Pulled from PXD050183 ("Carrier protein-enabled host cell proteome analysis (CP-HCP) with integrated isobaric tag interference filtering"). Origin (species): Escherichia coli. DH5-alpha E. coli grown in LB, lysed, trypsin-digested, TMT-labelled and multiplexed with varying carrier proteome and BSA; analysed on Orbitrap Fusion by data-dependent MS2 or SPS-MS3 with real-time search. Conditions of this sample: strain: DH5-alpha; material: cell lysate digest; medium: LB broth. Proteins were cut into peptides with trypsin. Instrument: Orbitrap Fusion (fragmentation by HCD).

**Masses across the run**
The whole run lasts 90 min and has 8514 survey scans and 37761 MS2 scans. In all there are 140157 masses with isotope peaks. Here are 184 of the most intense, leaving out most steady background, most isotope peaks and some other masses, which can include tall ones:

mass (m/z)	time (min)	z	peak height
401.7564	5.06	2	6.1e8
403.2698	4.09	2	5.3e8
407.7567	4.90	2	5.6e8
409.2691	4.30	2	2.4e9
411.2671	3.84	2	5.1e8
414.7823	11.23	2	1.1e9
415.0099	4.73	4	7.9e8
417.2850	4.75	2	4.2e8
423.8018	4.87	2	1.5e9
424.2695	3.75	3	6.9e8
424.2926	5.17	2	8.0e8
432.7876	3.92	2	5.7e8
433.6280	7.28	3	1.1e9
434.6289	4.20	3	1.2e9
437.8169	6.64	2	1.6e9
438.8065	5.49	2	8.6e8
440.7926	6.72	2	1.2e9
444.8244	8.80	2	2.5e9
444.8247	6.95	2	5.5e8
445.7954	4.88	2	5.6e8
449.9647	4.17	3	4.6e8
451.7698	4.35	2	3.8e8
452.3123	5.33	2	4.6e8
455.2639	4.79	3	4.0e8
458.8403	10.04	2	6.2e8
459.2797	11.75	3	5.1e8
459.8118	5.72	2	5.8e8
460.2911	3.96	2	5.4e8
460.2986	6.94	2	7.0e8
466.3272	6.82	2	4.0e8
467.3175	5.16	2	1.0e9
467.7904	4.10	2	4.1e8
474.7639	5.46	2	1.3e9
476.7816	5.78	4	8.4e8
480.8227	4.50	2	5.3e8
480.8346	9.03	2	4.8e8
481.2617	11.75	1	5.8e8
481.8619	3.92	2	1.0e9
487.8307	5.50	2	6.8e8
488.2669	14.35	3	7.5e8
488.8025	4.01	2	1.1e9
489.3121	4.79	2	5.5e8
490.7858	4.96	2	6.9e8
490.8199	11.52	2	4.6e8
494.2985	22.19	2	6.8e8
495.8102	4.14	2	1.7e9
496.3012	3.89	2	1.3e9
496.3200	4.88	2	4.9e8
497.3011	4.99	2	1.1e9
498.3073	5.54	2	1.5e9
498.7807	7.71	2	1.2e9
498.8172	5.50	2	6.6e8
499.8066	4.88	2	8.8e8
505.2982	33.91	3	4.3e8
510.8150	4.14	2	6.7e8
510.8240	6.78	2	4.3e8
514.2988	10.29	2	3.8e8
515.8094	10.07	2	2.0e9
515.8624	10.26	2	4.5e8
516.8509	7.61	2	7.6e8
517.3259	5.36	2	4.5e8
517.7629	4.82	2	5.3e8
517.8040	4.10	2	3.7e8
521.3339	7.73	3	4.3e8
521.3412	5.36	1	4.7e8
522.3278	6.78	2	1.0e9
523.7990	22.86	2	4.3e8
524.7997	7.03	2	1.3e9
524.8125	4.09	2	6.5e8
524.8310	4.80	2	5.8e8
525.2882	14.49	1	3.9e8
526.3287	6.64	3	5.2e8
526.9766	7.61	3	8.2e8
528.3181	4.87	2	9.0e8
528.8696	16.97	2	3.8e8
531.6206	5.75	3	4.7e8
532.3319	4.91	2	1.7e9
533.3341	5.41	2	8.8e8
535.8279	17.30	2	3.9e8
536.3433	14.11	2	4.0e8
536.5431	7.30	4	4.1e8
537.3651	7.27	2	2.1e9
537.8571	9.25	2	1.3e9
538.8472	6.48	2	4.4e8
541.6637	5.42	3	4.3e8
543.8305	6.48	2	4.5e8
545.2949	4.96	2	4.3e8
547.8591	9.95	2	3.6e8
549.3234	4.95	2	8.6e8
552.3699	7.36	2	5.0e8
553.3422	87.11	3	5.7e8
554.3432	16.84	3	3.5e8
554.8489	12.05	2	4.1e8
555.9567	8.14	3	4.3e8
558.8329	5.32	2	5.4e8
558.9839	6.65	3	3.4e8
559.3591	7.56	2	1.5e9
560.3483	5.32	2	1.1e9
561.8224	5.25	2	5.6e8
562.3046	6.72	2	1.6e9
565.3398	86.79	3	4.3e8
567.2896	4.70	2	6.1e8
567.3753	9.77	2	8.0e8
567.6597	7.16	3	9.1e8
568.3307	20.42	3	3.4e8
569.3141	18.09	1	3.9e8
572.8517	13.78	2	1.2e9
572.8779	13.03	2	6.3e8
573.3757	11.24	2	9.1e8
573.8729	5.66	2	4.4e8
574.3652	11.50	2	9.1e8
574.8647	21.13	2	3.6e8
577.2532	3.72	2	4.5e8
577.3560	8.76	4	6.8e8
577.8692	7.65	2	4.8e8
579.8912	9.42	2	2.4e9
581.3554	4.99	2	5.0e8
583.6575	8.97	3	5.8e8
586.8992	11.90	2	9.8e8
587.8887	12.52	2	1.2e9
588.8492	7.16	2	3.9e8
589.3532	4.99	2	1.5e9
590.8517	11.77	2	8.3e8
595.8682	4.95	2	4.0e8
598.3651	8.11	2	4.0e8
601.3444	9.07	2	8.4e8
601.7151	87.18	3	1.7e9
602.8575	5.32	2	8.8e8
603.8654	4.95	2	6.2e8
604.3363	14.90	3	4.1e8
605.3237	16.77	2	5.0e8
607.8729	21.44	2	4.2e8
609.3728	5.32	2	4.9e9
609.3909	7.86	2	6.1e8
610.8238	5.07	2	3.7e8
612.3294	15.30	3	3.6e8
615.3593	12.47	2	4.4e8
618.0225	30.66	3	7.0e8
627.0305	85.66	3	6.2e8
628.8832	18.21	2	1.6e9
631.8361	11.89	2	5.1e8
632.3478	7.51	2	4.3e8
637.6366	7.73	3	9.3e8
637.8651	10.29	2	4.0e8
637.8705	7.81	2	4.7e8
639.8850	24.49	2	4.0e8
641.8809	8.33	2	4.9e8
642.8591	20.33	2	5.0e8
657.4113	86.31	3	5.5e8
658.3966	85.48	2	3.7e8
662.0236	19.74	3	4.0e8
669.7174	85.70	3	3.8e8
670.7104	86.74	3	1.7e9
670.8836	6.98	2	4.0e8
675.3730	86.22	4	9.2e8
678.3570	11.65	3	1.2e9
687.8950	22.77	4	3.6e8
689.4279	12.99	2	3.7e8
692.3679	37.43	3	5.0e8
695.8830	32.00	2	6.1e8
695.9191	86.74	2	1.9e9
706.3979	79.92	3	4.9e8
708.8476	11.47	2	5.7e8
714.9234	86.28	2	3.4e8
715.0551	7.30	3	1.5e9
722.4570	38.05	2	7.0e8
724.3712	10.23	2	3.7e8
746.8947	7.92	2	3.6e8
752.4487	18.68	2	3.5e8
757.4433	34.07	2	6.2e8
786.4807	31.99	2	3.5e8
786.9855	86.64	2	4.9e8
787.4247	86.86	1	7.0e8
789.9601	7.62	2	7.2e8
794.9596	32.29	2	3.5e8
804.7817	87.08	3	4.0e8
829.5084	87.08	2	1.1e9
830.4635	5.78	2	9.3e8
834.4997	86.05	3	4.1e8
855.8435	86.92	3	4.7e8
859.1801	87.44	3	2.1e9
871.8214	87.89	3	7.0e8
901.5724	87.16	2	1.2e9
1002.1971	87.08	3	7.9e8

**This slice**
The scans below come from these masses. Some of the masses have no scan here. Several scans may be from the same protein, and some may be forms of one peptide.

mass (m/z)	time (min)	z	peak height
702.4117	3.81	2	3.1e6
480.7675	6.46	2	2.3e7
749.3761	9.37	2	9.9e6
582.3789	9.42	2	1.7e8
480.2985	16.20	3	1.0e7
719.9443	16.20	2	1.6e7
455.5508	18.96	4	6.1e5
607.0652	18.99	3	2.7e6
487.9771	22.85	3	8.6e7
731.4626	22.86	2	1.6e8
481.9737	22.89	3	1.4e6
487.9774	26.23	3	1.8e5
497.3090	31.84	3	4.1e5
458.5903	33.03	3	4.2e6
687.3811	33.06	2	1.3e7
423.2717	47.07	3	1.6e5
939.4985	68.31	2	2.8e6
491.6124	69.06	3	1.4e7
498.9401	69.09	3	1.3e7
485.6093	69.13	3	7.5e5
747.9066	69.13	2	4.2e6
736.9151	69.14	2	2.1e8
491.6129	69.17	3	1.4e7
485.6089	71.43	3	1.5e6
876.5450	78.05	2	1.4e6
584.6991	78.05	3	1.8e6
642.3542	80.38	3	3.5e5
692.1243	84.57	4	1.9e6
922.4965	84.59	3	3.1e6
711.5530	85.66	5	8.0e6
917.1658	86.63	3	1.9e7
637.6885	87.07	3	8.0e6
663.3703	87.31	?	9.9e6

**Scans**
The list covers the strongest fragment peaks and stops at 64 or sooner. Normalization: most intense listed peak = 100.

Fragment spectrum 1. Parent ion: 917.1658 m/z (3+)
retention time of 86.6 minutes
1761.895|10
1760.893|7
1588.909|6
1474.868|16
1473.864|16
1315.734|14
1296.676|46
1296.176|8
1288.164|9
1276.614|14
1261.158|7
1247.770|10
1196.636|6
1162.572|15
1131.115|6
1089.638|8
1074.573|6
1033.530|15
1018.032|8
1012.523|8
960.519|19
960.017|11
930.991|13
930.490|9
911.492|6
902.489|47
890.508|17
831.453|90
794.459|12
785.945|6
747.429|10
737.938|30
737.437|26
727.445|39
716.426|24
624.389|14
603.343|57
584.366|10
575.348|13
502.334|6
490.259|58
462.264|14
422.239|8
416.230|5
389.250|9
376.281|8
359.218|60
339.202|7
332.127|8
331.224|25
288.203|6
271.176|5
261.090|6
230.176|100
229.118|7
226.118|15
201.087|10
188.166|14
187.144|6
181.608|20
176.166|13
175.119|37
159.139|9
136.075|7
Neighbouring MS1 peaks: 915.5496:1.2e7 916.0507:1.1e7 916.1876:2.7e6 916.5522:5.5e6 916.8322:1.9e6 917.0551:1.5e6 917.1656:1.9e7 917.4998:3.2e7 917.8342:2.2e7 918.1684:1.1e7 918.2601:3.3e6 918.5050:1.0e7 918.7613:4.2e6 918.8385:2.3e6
Proposed peptides: {"(tmt)-EMLLDAMENPEK(tmt)YPQLTIR": "high"}
Fragment matches: y1 175.12, y2 288.20, y3 389.25, y4 502.33, y6 727.45, y7 890.51, y8 1247.77, y8 2+ 624.39, y10 1473.86, y10 2+ 737.44, y11 2+ 794.46, y14 2+ 960.02, b1 359.22, b2 490.26, b3 603.34, b4 716.43, b5 831.45, b6 902.49, b7 1033.53, b8 1162.57, b9 1276.61, b12 2+ 930.49, b18 2+ 1288.16, y2-NH3 271.18, y11-NH3 2+ 785.95, a1 331.22, a2 462.26, a3 575.35, parent-NH3 3+ 911.49, int. PQ 226.12, int. LD 229.12, int. ME 261.09, int. AME 332.13, int. PQL 339.20, int. PEK(tmt) 584.37, int. PEK(tmt)Y 747.43, imm(Y) 136.08, y10 2+ iso1 737.94, b12 2+ iso1 930.99, y14 2+ iso1 960.52, y10 iso1 1474.87

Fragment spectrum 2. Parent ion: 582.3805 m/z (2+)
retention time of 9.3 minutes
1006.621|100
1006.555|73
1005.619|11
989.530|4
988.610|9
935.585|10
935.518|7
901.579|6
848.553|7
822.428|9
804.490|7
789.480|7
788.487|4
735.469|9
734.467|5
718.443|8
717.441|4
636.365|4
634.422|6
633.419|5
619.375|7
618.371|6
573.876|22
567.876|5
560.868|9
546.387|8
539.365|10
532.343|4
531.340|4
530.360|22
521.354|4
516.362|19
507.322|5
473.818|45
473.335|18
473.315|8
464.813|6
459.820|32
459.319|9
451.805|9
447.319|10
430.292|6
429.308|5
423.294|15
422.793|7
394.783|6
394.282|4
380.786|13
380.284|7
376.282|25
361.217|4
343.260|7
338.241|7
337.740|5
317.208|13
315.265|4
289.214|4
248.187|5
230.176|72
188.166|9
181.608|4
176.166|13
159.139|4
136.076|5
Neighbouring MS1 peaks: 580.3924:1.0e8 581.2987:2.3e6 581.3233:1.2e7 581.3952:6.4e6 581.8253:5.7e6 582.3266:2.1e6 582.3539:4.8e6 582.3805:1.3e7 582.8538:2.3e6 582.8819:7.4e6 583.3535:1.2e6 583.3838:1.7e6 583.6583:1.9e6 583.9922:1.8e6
Proposed peptides: {"(tmt)-SLTSVAK(tmt)": "fairly high"}
Fragment matches: y1 376.28, y2 447.32, y3 546.39, y4 633.42, y5 734.47, b1 317.21, b2 430.29, b3 531.34, b4 618.37, b5 717.44, b6 788.49, y2-H2O 429.31, a1 289.21, parent-NH3 2+ 573.88

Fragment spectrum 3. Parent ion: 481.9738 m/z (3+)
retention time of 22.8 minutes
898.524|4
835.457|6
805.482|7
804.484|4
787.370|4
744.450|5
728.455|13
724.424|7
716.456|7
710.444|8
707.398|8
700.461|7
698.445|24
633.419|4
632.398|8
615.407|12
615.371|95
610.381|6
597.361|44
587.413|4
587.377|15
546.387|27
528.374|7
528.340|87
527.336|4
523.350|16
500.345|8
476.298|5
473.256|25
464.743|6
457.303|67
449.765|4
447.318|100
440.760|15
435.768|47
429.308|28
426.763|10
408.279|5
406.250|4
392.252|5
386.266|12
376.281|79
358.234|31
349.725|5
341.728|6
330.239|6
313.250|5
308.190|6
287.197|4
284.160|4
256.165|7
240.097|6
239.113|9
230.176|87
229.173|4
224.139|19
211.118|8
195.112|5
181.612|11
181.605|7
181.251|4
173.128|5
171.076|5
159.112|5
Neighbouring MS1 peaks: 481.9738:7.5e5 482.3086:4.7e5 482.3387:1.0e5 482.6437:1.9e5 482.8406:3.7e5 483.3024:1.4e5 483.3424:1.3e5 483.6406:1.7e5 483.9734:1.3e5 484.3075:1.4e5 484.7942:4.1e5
Relative to scan 2, this peptide measures about 280.15 Da heavier. Shared peaks include scan 2's y1, y2, y3 and y4. Moved by the same mass: that scan's b4 to 898.52 (b8 here).
Proposed peptides: {"(tmt)-GAVASLT(-h2o)SVAK(tmt)": "medium", "(tmt)-GAVASLTS(-h2o)VAK(tmt)": "very low"}
Localization is not certain.
Fragment matches (top candidate): y1 376.28, y2 447.32, y3 546.39, y4 633.42, y5 716.46, b1 287.20, b2 358.23, b3 457.30, b4 528.34, b5 615.37, b6 728.46, b8 898.52, y3-H2O 528.37, y4-H2O 615.41, y5-H2O 698.45, y5-H2O 2+ 349.73, b5-H2O 597.36, b6-H2O 710.44, a2 330.24, a3 429.31, a4 500.35, a5 587.38, a6 700.46, parent-NH3 3+ 476.30

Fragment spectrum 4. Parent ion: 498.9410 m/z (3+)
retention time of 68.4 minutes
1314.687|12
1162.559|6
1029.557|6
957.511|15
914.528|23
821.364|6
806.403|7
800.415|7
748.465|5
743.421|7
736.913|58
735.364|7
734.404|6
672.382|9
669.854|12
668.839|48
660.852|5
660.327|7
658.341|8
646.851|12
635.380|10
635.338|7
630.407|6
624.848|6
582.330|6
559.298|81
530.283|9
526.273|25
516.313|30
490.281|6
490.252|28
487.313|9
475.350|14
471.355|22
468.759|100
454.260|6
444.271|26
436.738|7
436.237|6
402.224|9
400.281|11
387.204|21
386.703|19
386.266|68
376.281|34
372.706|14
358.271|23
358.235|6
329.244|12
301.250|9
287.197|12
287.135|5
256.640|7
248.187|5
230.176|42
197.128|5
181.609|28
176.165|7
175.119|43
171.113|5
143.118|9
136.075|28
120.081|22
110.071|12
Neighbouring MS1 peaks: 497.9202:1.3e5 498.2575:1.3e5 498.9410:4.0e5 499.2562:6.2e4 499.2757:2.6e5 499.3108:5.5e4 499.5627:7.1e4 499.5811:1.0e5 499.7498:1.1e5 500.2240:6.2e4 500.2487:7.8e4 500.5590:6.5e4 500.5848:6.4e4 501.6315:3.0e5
Proposed peptides: {"(tmt)-VDDLAVDLVER + a sodium ion in place of a proton (+21.982 Da) (site open)": "fairly high"}
Fragment matches: y1 175.12, y4 516.31, y8 2+ 468.76, y9 2+ 526.27, b1 329.24, b2 444.27, b3 559.30, b4 672.38, b5 743.42, y2-NH3 287.14, y6-NH3 735.36, y7-NH3 806.40, a1 301.25

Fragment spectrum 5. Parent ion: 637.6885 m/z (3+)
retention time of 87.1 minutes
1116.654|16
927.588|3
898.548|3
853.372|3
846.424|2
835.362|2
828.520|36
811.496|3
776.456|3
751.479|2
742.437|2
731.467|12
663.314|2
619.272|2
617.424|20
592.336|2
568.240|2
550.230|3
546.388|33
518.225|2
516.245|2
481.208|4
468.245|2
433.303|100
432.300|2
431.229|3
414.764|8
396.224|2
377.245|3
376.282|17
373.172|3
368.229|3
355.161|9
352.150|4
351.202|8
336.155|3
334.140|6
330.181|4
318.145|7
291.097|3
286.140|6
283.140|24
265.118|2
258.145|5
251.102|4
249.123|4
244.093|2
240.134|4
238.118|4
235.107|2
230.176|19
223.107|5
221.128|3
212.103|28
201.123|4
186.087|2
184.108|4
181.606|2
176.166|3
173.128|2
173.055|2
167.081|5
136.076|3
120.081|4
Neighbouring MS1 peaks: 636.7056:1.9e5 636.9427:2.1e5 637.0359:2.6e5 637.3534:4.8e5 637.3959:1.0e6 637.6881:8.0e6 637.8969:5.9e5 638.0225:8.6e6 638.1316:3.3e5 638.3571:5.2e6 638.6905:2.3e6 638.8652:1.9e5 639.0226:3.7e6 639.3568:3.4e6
Proposed peptides: {"DGISYTFSIVPNALGK(tmt)": "high"}
Fragment matches: y1 376.28, y2 433.30, y3 546.39, y4 617.42, y5 731.47, y6 828.52, y6 2+ 414.76, y7 927.59, b2 173.06, b3 286.14, b4 373.17, y6-NH3 811.50, b4-H2O 355.16, b5-H2O 518.23, b6-H2O 619.27, b8-H2O 853.37, a3 258.15, int. IS-CO 173.13, int. PN-CO 184.11, int. NA 186.09, int. IS 201.12, int. PN 212.10, int. TF-CO 221.13, int. SY-CO 223.11, int. FS 235.11, int. TF 249.12, int. SY 251.10, int. YT 265.12, int. PNA 283.14, int. TFS-H2O 318.15, int. SYT-H2O 334.14, int. TFS 336.16, int. SYT 352.15, int. PNAL 396.22, imm(F) 120.08, imm(Y) 136.08

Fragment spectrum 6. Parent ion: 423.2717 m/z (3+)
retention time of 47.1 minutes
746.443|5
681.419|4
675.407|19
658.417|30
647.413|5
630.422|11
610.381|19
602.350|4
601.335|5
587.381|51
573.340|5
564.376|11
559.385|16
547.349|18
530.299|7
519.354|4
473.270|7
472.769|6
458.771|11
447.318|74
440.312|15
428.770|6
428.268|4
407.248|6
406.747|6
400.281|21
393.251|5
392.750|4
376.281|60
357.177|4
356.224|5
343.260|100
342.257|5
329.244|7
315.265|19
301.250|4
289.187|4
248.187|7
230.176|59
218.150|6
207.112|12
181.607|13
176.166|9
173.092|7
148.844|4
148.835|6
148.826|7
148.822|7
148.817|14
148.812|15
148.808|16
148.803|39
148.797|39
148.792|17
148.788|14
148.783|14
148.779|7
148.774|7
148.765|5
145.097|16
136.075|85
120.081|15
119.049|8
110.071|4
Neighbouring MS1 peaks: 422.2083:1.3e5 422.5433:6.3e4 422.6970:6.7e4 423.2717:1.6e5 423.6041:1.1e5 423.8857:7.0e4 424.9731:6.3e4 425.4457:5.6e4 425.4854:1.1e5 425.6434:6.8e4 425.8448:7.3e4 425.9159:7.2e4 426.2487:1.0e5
Proposed peptides: {"(tmt)-LPFAYAK(tmt)": "high"}
Fragment matches: y1 376.28, y2 447.32, y3 610.38, y4 681.42, b1 343.26, b2 440.31, b3 587.38, b4 658.42, a1 315.27, a3 559.39, a4 630.42, imm(F) 120.08, imm(Y) 136.08

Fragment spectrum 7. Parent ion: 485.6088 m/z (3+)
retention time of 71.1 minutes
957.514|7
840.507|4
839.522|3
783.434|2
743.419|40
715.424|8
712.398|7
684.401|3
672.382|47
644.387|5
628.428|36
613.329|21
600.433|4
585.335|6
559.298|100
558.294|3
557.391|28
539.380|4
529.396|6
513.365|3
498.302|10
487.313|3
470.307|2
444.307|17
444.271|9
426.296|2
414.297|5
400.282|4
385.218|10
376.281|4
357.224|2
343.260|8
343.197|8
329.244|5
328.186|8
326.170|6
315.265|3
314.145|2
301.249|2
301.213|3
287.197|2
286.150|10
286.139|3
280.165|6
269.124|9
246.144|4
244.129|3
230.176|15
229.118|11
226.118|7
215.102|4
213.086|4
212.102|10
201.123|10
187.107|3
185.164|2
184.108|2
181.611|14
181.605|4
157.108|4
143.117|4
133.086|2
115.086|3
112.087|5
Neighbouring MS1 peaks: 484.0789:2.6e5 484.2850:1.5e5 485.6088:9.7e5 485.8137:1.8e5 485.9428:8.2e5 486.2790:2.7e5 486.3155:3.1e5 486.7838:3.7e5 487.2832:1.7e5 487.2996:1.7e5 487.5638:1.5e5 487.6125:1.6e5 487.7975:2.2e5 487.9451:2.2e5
Against scan 4, the neutral mass is about 40.00 Da lighter. Shared peaks include scan 4's b1, b2, b3, b4 and b5.
Proposed peptides: {"(tmt)-VDDLAVDLVE(-h2o)R": "medium"}
Fragment matches: y2 286.15, y3 385.22, y4 498.30, y5 613.33, y6 712.40, y7 783.43, b1 329.24, b2 444.27, b3 559.30, b4 672.38, b5 743.42, b7 957.51, y1-H2O 157.11, y2-NH3 269.12, y3-H2O 2+ 184.11, a1 301.25, a4 644.39, a5 715.42, int. VD-CO 187.11, int. DL-CO 201.12, int. VD 215.10, int. DL 229.12, int. AVD 286.14, int. VDL 328.19, imm(R-NH3) 112.09

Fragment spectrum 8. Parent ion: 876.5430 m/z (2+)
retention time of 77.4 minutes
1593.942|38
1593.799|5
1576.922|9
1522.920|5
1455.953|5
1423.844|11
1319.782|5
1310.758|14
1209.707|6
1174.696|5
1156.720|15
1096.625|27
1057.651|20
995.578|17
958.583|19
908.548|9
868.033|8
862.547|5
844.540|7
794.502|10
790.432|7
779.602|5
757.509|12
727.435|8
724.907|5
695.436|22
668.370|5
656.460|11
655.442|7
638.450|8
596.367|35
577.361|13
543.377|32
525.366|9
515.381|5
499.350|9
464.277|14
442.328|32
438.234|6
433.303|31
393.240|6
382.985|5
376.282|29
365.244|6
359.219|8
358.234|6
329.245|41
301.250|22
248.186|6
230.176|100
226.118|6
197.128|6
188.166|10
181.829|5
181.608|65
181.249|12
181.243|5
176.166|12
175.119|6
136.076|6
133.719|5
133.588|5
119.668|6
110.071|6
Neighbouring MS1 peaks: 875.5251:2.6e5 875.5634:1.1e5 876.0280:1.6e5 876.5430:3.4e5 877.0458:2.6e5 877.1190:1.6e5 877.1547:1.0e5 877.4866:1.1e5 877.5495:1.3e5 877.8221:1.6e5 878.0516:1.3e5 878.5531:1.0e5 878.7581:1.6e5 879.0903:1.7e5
Proposed peptides: {"(tmt)-VLTITSNVVYGK(tmt)": "high"}
Fragment matches: y1 376.28, y2 433.30, y3 596.37, y4 695.44, y5 794.50, y6 908.55, y7 995.58, y8 1096.63, y9 1209.71, y10 1310.76, y11 1423.84, b1 329.25, b2 442.33, b3 543.38, b4 656.46, b5 757.51, b6 844.54, b7 958.58, b8 1057.65, b9 1156.72, b10 1319.78, b3-H2O 525.37, b4-H2O 638.45, a1 301.25, a3 515.38, parent-NH3 2+ 868.03, imm(Y) 136.08

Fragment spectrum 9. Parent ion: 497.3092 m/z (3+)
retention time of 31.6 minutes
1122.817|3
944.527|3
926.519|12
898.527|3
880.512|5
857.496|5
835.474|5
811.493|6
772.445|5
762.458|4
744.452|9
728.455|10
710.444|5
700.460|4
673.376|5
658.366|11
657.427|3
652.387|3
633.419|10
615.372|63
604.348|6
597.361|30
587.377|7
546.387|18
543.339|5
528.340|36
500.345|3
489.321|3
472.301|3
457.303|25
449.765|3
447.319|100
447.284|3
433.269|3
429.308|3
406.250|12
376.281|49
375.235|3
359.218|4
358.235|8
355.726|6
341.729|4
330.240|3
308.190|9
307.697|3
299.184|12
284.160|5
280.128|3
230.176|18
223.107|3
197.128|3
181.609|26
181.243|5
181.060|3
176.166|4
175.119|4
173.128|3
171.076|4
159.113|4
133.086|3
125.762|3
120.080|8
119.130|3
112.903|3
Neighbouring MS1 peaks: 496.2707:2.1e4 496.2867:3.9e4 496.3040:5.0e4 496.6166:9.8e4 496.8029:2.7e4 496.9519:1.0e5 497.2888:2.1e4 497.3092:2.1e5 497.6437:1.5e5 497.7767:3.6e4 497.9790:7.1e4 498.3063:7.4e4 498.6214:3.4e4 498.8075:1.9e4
Relative to scan 2, this peptide measures about 326.16 Da heavier. Recurring here: that scan's y1, y2, y3 and y4. Moved by the same mass: that scan's b3 to 857.50 (b7 here), b4 to 944.53 (b8 here).
Proposed peptides: {"(tmt)-GAVASLT(fo)SVAK(tmt)": "fairly high"}
Fragment matches: y1 376.28, y2 447.32, y3 546.39, y4 633.42, y5 762.46, b2 358.24, b3 457.30, b4 528.34, b5 615.37, b6 728.46, b7 857.50, b8 944.53, y5-H2O 744.45, b5-H2O 597.36, b6-H2O 710.44, b8-H2O 926.52, a2 330.24, a3 429.31, a4 500.35, a5 587.38, a6 700.46

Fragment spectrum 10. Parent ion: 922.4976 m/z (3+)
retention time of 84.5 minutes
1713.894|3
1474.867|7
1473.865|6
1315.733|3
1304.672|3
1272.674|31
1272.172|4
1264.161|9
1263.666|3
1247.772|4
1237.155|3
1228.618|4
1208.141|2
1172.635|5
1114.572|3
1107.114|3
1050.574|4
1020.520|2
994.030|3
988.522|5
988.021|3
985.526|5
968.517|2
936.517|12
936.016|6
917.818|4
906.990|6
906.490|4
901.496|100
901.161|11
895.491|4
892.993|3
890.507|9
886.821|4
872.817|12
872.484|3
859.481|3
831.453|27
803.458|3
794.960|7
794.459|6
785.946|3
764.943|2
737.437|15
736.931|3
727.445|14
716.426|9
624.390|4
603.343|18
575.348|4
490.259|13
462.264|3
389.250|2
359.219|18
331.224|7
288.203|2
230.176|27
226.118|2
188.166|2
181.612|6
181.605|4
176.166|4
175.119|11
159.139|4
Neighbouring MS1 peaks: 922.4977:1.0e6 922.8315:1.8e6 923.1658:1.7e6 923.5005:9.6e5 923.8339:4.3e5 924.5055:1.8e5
Compared with scan 1, this peptide measures about 16.00 Da heavier. Shared peaks include that scan's y3, y6, y7, y8, y8 2+, y10, y10 2+ and y11 2+.
Proposed peptides: {"(tmt)-EMLLDAM(ox)ENPEK(tmt)YPQLTIR": "high"}
Fragment matches: y1 175.12, y2 288.20, y3 389.25, y6 727.45, y7 890.51, y8 1247.77, y8 2+ 624.39, y10 1473.87, y10 2+ 737.44, y11 2+ 794.46, b1 359.22, b2 490.26, b3 603.34, b4 716.43, b5 831.45, y7-H2O 872.48, y11-NH3 2+ 785.95, b7-CH4SO 985.53, b8-CH4SO 1114.57, b9-CH4SO 1228.62, a1 331.22, a2 462.26, a3 575.35, a5 803.46, parent-CH4SO 3+ 901.16, y11 2+ iso1 794.96, y10 iso1 1474.87

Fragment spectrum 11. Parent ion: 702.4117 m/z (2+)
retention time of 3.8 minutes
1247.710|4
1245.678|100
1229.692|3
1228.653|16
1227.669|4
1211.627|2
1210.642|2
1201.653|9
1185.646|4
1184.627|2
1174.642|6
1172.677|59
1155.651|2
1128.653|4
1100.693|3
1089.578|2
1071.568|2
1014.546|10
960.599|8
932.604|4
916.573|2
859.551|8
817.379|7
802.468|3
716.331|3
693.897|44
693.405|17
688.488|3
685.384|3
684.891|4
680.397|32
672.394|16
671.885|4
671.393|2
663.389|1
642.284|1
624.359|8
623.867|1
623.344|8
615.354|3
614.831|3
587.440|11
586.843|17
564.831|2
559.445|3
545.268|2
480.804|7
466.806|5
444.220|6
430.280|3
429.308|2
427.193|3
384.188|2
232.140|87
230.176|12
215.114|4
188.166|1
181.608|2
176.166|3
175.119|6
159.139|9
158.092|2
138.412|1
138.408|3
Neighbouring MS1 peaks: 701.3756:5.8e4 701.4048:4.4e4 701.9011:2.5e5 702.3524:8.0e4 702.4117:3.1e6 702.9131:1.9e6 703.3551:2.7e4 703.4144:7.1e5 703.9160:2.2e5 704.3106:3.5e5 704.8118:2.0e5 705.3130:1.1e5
Proposed peptides: {"(tmt)-K(tmt)TGNTPDGR": "high"}
Fragment matches: y1 175.12, y2 232.14, y4 444.22, y5 545.27, y7 716.33, y8 817.38, b1 587.44, b2 688.49, b4 859.55, b4 2+ 430.28, b5 960.60, b5 2+ 480.80, b7 1172.68, b7 2+ 586.84, b8 1229.69, b8 2+ 615.35, y1-NH3 158.09, y2-NH3 215.11, y4-NH3 427.19, y6-NH3 642.28, b7-NH3 1155.65, a1 559.45, a5 932.60, parent-H2O 2+ 693.41, parent-NH3 2+ 693.90

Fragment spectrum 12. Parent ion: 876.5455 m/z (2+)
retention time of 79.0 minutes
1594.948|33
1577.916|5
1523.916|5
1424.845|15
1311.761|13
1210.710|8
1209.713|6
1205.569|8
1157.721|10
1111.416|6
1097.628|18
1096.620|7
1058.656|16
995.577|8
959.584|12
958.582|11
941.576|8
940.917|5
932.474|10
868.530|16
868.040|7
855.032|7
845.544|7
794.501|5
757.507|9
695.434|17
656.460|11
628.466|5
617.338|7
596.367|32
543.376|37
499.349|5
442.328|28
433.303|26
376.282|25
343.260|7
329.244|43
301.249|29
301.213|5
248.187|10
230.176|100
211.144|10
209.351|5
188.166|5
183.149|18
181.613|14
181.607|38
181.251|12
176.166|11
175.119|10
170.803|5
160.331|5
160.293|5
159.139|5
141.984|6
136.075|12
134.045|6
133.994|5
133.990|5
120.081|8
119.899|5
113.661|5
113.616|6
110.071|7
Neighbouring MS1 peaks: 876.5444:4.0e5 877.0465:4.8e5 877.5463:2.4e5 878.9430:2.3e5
Same precursor as scan 8, but 2 min later. Recurring here: scan 8's y1, y2, y3, y4, y5, y7, y8 and y9.
Proposed peptides: {"(tmt)-VLTITSNVVYGK(tmt)": "high"}
Fragment matches: y1 376.28, y2 433.30, y3 596.37, y4 695.43, y5 794.50, y7 995.58, y8 1096.62, y9 1209.71, b1 329.24, b2 442.33, b3 543.38, b4 656.46, b5 757.51, b7 958.58, b7-NH3 941.58, a1 301.25, a4 628.47, parent-NH3 2+ 868.04, imm(Y) 136.08, b7 iso1 959.58, y9 iso1 1210.71

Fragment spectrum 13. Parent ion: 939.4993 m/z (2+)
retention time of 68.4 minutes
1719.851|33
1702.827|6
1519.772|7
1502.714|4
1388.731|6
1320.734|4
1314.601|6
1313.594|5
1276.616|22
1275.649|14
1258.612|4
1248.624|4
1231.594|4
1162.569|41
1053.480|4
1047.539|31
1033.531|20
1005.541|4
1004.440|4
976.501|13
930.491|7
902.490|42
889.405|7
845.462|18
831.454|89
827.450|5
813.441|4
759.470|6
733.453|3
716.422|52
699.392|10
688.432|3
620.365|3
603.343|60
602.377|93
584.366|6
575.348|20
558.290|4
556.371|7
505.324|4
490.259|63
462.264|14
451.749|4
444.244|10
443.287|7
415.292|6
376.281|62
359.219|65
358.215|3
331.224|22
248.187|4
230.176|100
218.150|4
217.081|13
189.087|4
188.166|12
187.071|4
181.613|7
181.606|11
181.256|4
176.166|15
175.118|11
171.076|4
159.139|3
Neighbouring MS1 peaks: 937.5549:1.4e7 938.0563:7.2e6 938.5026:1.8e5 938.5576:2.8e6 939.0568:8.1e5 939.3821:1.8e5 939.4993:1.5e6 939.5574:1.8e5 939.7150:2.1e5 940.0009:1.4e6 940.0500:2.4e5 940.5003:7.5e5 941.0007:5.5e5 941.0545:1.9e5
Compared with scan 1, the neutral mass is about 871.49 Da lighter. Shared peaks include that scan's b2, b3, b4, b5, b6, b7, b8 and b9. Moved by the same mass: scan 1's y8 to 376.28 (y1 here), y10 to 602.38 (y3 here).
Proposed peptides: {"(tmt)-EMLLDAMENPEK(tmt)": "high"}
Fragment matches: y1 376.28, y2 505.32, y3 602.38, y5 845.46, y6 976.50, y7 1047.54, y9 1275.65, y10 1388.73, y11 1519.77, b1 359.22, b2 490.26, b3 603.34, b4 716.42, b5 831.45, b6 902.49, b7 1033.53, b8 1162.57, b9 1276.62, b11 1502.71, y3-H2O 584.37, y4-NH3 699.39, y5-H2O 827.45, b5-H2O 813.44, b9-H2O 1258.61, a1 331.22, a2 462.26, a3 575.35, a4 688.43, a7 1005.54, a9 1248.62, parent-H2O 2+ 930.49, int. DA 187.07, int. MLL 358.22

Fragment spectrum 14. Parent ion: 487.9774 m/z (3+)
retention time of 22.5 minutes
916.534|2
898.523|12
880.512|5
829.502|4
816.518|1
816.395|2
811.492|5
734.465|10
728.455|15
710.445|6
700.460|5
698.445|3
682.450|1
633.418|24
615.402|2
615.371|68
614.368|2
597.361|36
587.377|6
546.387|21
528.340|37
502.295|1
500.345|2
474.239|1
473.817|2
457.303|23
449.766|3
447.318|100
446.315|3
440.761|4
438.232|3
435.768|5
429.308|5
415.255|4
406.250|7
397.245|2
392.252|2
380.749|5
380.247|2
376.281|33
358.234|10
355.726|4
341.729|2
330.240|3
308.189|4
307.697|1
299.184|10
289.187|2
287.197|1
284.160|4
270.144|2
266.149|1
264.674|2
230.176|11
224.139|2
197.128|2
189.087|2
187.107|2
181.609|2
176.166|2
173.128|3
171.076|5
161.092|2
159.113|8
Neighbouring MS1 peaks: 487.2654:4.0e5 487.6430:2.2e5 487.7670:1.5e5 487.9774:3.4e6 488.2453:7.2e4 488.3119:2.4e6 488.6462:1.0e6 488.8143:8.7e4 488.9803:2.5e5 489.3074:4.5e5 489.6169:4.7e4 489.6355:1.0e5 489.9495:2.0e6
Relative to scan 9, the neutral mass is about 28.00 Da lighter. Recurring here: that scan's b3, b4, b5, b6, y1, y2, y3 and y4. Shifted by that mass: scan 9's b7 to 829.50, b8 to 916.53, y5 to 734.47.
Proposed peptides: {"(tmt)-GAVASLTSVAK(tmt)": "high"}
Fragment matches: y1 376.28, y2 447.32, y3 546.39, y4 633.42, y5 734.47, b1 287.20, b2 358.23, b3 457.30, b4 528.34, b5 615.37, b6 728.46, b7 829.50, b8 916.53, y4-H2O 615.40, b5-H2O 597.36, b6-H2O 710.45, b7-H2O 811.49, b8-H2O 898.52, a2 330.24, a3 429.31, a4 500.35, a5 587.38, a6 700.46, int. SV-CO 159.11, int. TS-CO 161.09, int. TS-H2O 171.08, int. SV 187.11, int. TS 189.09

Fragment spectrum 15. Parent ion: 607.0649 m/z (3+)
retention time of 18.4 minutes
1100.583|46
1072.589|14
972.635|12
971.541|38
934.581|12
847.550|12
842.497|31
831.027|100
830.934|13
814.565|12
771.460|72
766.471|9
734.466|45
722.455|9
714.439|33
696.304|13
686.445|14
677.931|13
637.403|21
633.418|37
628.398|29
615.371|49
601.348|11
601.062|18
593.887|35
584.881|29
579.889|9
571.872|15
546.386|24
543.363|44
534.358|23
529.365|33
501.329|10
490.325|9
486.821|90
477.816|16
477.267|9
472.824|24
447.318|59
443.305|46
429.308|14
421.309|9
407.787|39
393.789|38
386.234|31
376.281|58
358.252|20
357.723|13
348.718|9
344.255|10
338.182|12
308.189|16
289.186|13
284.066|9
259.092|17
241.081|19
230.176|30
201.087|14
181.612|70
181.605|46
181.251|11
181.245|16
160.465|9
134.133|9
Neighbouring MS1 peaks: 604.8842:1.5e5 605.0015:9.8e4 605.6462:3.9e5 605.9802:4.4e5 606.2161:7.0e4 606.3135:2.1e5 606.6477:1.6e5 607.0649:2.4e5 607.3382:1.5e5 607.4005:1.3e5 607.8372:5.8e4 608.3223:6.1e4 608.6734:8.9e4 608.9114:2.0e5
Against scan 14, this peptide measures about 357.26 Da heavier. Shared peaks include scan 14's y1, y2, y3, y4 and y5. Moved by the same mass: that scan's b3 to 814.57 (b4 here), b5 to 972.64 (b6 here).
Proposed peptides: {"(tmt)-K(tmt)GAVASLTSVAK(tmt)": "high"}
Fragment matches: y1 376.28, y2 447.32, y3 546.39, y4 633.42, y5 734.47, y6 847.55, y7 934.58, b3 2+ 358.25, b4 814.57, b4 2+ 407.79, b5 2+ 443.31, b6 972.64, b6 2+ 486.82, b7 2+ 543.36, b8 2+ 593.89, b9 2+ 637.40, b11 2+ 722.46, y2-H2O 429.31, y3-NH3 529.37, b6-H2O 2+ 477.82, b7-H2O 2+ 534.36, b8-H2O 2+ 584.88, b9-H2O 2+ 628.40, b10-H2O 2+ 677.93, parent-H2O 3+ 601.06

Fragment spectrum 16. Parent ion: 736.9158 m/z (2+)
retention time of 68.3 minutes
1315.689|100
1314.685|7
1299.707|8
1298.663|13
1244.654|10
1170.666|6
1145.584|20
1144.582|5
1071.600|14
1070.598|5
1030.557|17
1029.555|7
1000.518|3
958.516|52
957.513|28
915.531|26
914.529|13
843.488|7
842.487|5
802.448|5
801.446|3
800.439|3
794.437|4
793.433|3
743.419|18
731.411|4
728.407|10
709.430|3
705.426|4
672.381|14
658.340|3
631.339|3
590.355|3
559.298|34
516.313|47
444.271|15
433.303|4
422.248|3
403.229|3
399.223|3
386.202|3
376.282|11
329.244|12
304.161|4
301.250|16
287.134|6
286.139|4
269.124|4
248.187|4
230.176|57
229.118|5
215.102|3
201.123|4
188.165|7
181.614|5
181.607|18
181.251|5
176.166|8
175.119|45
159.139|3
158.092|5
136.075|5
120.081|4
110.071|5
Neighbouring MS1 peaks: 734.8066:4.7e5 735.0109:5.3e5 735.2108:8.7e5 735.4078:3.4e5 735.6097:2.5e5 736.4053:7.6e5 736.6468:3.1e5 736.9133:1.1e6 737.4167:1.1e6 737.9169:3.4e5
Against scan 4, this peptide measures about 21.98 Da lighter. The peaks in common include that scan's b1, b2, b3, b4, b5, y1 and y4.
Proposed peptides: {"(tmt)-VDDLAVDLVER": "high"}
Fragment matches: y1 175.12, y2 304.16, y3 403.23, y4 516.31, y5 631.34, y7 801.45, y8 914.53, y9 1029.56, y10 1144.58, b1 329.24, b2 444.27, b3 559.30, b4 672.38, b5 743.42, b6 842.49, b7 957.51, b8 1070.60, y1-NH3 158.09, y2-NH3 287.13, y3-NH3 386.20, a1 301.25, parent-NH3 2+ 728.41, int. AVD 286.14, int. DLAV 399.22

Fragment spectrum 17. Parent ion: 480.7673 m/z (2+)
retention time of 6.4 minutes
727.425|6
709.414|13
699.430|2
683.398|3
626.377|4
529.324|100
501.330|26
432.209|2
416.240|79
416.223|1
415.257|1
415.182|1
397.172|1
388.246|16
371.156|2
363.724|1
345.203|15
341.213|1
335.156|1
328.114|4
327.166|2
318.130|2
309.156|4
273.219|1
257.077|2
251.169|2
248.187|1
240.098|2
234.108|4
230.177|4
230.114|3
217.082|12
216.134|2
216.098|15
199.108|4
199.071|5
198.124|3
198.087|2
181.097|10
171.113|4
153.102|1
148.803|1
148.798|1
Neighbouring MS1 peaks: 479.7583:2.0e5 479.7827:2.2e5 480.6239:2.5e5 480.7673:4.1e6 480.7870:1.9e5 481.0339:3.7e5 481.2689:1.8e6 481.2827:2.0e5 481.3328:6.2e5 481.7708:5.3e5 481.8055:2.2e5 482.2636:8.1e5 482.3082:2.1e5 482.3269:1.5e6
Proposed peptides: {"(tmt)-DAIPTQS": "fairly high"}
Fragment matches: y2 234.11, y3 335.16, y4 432.21, b1 345.20, b2 416.24, b3 529.32, b4 626.38, b5 727.43, y2-H2O 216.10, y2-NH3 217.08, y3-NH3 318.13, y4-NH3 415.18, b5-H2O 709.41, a2 388.25, a3 501.33, a5 699.43, int. PT-CO 171.11, int. PT-H2O 181.10, int. PT 199.11, int. TQ 230.11, int. PTQ-H2O 309.16, int. PTQ 327.17

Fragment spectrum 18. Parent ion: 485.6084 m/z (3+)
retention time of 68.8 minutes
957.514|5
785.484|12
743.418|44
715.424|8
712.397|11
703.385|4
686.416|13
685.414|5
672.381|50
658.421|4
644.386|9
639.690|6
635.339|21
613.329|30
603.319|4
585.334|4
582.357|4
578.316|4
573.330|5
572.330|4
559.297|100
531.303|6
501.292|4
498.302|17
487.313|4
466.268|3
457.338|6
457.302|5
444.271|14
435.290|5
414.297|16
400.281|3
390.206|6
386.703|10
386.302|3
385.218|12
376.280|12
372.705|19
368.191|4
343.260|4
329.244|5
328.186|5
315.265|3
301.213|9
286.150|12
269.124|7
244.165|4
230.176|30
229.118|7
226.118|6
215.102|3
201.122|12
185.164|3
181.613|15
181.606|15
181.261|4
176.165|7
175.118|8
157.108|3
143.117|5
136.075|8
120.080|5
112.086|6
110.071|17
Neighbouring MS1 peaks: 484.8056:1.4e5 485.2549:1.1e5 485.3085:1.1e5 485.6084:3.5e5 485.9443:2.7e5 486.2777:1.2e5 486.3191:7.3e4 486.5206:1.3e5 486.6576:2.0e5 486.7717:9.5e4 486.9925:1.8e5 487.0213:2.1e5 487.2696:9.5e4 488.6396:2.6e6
Relative to scan 16, the neutral mass is about 18.01 Da lighter. Recurring here: scan 16's b1, b2, b3, b4, b5, b7 and y1. Shifted by that mass: scan 16's y2 to 286.15, y3 to 385.22, y4 to 498.30, y5 to 613.33.
Proposed peptides: {"(tmt)-VDDLAVDLVE(-h2o)R": "fairly high"}
Fragment matches: y1 175.12, y2 286.15, y3 385.22, y4 498.30, y5 613.33, y6 712.40, b1 329.24, b2 444.27, b3 559.30, b4 672.38, b5 743.42, b7 957.51, y1-H2O 157.11, y2-NH3 269.12, y3-NH3 368.19, a3 531.30, a4 644.39, a5 715.42, int. DL-CO 201.12, int. VD 215.10, int. DL 229.12, int. VDL 328.19, imm(R-NH3) 112.09

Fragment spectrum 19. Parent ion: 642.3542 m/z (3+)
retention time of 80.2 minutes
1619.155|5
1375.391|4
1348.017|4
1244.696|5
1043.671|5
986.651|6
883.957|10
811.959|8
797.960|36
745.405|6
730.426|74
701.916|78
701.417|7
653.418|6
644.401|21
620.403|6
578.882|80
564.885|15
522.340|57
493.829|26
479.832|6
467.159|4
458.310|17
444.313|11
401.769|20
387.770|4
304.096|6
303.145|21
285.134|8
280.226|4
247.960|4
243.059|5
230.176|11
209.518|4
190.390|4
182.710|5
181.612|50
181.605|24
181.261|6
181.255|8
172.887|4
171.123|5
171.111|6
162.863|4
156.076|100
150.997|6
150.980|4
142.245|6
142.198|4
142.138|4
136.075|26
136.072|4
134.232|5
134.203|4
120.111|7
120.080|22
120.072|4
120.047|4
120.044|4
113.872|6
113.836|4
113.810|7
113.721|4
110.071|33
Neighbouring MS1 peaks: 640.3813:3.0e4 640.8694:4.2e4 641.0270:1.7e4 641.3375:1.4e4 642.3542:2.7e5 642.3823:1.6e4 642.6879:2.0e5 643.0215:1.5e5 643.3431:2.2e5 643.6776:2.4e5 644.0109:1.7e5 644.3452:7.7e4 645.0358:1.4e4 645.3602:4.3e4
Proposed peptides: {"(tmt)-K(tmt)TNLAGLMDGYFH": "high"}
Fragment matches: y1 156.08, y2 303.15, b3 2+ 401.77, b4 2+ 458.31, b5 986.65, b5 2+ 493.83, b6 1043.67, b6 2+ 522.34, b7 2+ 578.88, b8 2+ 644.40, b9 2+ 701.92, b10 2+ 730.43, b11 2+ 811.96, imm(H) 110.07, imm(F) 120.08, imm(Y) 136.08

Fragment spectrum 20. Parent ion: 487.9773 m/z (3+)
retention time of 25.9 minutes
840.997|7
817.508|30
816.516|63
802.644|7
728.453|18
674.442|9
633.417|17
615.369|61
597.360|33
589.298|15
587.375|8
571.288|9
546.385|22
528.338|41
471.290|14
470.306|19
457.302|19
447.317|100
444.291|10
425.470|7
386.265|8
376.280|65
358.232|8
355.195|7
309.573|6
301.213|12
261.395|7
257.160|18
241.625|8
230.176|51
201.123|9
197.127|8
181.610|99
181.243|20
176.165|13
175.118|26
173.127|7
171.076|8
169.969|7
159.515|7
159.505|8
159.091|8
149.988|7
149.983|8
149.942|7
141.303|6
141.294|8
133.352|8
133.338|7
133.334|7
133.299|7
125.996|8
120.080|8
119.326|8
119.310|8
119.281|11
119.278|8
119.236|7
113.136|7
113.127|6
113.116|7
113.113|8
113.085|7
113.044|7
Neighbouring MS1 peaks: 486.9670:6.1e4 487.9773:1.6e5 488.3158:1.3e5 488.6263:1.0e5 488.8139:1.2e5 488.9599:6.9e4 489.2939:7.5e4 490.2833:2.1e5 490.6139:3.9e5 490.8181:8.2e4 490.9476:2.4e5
The same precursor as scan 14, but 3 min later. The peaks in common include that scan's b3, b4, b5, b6, y1, y2, y3 and y4.
Proposed peptides: {"(tmt)-GAVASLTSVAK(tmt)": "high"}
Fragment matches: y1 376.28, y2 447.32, y3 546.39, y4 633.42, b2 358.23, b3 457.30, b4 528.34, b5 615.37, b6 728.45, b5-H2O 597.36, a5 587.38

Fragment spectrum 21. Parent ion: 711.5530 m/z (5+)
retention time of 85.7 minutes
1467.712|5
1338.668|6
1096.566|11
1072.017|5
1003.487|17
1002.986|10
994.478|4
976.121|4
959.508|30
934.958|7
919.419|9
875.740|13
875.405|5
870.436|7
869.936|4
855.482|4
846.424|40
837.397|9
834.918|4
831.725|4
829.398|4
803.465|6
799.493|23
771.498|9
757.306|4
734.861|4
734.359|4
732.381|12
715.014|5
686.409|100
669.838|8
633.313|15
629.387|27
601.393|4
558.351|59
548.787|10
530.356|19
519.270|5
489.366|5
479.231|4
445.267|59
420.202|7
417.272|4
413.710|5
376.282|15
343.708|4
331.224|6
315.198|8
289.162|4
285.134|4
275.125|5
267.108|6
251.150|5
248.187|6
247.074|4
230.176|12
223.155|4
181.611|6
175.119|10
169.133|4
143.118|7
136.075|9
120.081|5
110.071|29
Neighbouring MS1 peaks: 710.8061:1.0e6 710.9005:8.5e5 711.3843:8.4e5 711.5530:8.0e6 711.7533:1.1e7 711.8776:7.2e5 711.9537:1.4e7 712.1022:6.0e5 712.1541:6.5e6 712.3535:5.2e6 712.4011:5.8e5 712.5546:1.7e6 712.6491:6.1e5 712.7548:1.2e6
Proposed peptides: {"(tmt)-TNLAGLMDGYFHHEASIEGGQHLNVNVMNR": "high"}
Fragment matches: y1 175.12, y2 289.16, y3 420.20, y4 519.27, y5 633.31, y6 732.38, y7 846.42, y8 959.51, y9 1096.57, y9 2+ 548.79, y12 1338.67, y12 2+ 669.84, y13 1467.71, y13 2+ 734.36, y16 2+ 869.94, y18 2+ 1002.99, y23 3+ 875.41, b4 629.39, b5 686.41, b6 799.49, y7-NH3 829.40, y18-NH3 2+ 994.48, b13-H2O 2+ 834.92, b15-H2O 2+ 934.96, int. HL-CO 223.16, int. MD 247.07, int. HL 251.15, int. HE 267.11, int. HH 275.13, int. FH 285.13, imm(H) 110.07, imm(F) 120.08, imm(Y) 136.08, y13 2+ iso1 734.86, y16 2+ iso1 870.44, y23 3+ iso1 875.74, y18 2+ iso1 1003.49

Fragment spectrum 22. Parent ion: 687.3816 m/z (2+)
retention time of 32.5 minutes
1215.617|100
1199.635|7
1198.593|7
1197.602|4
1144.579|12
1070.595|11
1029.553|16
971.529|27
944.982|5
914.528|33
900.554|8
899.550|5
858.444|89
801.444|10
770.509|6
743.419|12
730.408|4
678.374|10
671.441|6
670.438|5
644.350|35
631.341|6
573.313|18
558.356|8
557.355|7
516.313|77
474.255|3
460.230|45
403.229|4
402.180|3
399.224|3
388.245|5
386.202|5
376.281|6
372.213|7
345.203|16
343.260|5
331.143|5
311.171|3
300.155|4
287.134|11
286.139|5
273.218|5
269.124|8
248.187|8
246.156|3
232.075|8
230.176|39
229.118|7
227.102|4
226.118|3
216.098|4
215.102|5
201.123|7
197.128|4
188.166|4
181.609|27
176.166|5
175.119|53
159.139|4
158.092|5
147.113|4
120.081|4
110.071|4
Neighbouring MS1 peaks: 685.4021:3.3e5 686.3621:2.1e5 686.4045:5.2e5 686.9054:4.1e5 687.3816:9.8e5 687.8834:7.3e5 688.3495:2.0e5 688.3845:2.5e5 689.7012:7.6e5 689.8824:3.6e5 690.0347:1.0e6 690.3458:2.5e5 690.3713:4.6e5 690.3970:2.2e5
Against scan 16, the neutral mass is about 99.07 Da lighter. The peaks in common include that scan's y1, y3, y4, y5, y7, y8 and y9. Moved by the same mass: that scan's b2 to 345.20 (b1 here), b3 to 460.23 (b2 here), b4 to 573.31 (b3 here), b5 to 644.35 (b4 here), b6 to 743.42 (b5 here).
Proposed peptides: {"(tmt)-DDLAVDLVER": "high"}
Fragment matches: y1 175.12, y3 403.23, y4 516.31, y5 631.34, y6 730.41, y7 801.44, y8 914.53, y9 1029.55, b1 345.20, b2 460.23, b3 573.31, b4 644.35, b5 743.42, b6 858.44, b7 971.53, b8 1070.60, b9 1199.64, y1-NH3 158.09, y2-NH3 287.13, y3-NH3 386.20, parent-H2O 2+ 678.37, int. DL-CO 201.12, int. VD 215.10, int. DL 229.12, int. AVD 286.14, int. DLA 300.16, int. DLAV 399.22

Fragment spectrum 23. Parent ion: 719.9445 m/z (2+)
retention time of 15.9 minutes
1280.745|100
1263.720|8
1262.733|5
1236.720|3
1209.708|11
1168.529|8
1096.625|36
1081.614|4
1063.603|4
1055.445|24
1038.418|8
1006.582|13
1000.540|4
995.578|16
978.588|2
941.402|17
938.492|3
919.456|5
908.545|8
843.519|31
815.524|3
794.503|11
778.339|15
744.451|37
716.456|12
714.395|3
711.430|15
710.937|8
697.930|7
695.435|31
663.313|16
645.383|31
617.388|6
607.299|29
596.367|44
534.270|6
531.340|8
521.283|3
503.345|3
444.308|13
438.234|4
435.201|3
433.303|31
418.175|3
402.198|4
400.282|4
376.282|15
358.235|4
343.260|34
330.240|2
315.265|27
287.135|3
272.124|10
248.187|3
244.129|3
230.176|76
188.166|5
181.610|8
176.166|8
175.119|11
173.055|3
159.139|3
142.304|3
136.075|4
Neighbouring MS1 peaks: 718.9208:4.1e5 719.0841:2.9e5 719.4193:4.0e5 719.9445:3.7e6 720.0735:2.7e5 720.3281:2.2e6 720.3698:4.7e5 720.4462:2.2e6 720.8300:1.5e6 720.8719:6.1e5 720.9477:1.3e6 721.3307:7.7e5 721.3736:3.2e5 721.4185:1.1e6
Compared with scan 8, this peptide measures about 313.20 Da lighter. The peaks in common include that scan's y1, y2, y3, y4, y5, y6, y7 and y8. Moved by the same mass: scan 8's b4 to 343.26 (b1 here), b5 to 444.31 (b2 here), b6 to 531.34 (b3 here), b7 to 645.38 (b4 here), b8 to 744.45 (b5 here).
Proposed peptides: {"(tmt)-ITSNVVYGK(tmt)": "high"}
Fragment matches: y1 376.28, y2 433.30, y3 596.37, y4 695.44, y5 794.50, y6 908.55, y7 995.58, y8 1096.63, b1 343.26, b2 444.31, b3 531.34, b4 645.38, b5 744.45, b6 843.52, b7 1006.58, b8 1063.60, a1 315.27, a3 503.35, a4 617.39, a5 716.46, a6 815.52, a7 978.59, parent-H2O 2+ 710.94, parent-NH3 2+ 711.43, imm(Y) 136.08

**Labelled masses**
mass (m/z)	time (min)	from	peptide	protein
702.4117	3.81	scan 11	(tmt)-K(tmt)TGNTPDGR	pflB (or a close relative)
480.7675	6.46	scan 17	(tmt)-DAIPTQS	pflB
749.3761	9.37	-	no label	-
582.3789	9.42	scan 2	(tmt)-SLTSVAK(tmt)	pflB (or a close relative)
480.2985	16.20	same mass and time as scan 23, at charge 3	(tmt)-ITSNVVYGK(tmt)	pflB
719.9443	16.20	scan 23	(tmt)-ITSNVVYGK(tmt)	pflB
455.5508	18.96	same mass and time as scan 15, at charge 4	(tmt)-K(tmt)GAVASLTSVAK(tmt)	pflB (or a close relative)
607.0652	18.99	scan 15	(tmt)-K(tmt)GAVASLTSVAK(tmt)	pflB (or a close relative)
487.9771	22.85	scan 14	(tmt)-GAVASLTSVAK(tmt)	pflB (or a close relative)
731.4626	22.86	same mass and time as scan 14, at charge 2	(tmt)-GAVASLTSVAK(tmt)	pflB (or a close relative)
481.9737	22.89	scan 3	(tmt)-GAVASLT(-h2o)SVAK(tmt) (site uncertain)	pflB (or a close relative)
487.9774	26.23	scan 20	(tmt)-GAVASLTSVAK(tmt)	pflB (or a close relative)
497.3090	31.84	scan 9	(tmt)-GAVASLT(fo)SVAK(tmt)	pflB (or a close relative)
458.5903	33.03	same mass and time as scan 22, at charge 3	(tmt)-DDLAVDLVER	pflB
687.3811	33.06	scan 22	(tmt)-DDLAVDLVER	pflB
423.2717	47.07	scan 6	(tmt)-LPFAYAK(tmt)	pflB
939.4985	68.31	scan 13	(tmt)-EMLLDAMENPEK(tmt)	pflB
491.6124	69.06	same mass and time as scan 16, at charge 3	(tmt)-VDDLAVDLVER	pflB
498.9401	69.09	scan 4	(tmt)-VDDLAVDLVER and a sodium ion in place of a proton (+21.982 Da), position not fixed by the fragments	pflB
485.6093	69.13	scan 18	(tmt)-VDDLAVDLVE(-h2o)R	pflB
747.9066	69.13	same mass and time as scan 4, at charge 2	(tmt)-VDDLAVDLVER with a sodium ion in place of a proton (+21.982 Da) (unlocalised)	pflB
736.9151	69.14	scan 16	(tmt)-VDDLAVDLVER	pflB
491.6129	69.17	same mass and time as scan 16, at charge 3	(tmt)-VDDLAVDLVER	pflB
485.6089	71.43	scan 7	(tmt)-VDDLAVDLVE(-h2o)R (uncertain)	pflB, if the peptide is right
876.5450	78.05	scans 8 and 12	(tmt)-VLTITSNVVYGK(tmt)	pflB
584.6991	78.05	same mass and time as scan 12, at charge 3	(tmt)-VLTITSNVVYGK(tmt)	pflB
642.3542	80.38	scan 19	(tmt)-K(tmt)TNLAGLMDGYFH	pflB
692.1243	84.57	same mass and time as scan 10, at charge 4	(tmt)-EMLLDAM(ox)ENPEK(tmt)YPQLTIR	pflB
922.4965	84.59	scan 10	(tmt)-EMLLDAM(ox)ENPEK(tmt)YPQLTIR	pflB
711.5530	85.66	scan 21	(tmt)-TNLAGLMDGYFHHEASIEGGQHLNVNVMNR	pflB
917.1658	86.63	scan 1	(tmt)-EMLLDAMENPEK(tmt)YPQLTIR	pflB
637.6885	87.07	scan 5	DGISYTFSIVPNALGK(tmt)	pflB
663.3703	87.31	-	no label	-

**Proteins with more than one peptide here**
- Scans 1, 2, 3, 4, 5, 6, 8, 9, 10, 11, 12, 13, 14, 15, 16, 17, 18, 19, 20, 21, 22 and 23: 15 peptides of Formate acetyltransferase 1 (pflB, P09373). These scans cover residues 574-584, 597-624, 643-677 and 683-732 of its 760 residues. 4 of the peptides could also come from a close relative. Scan 7 may belong here too.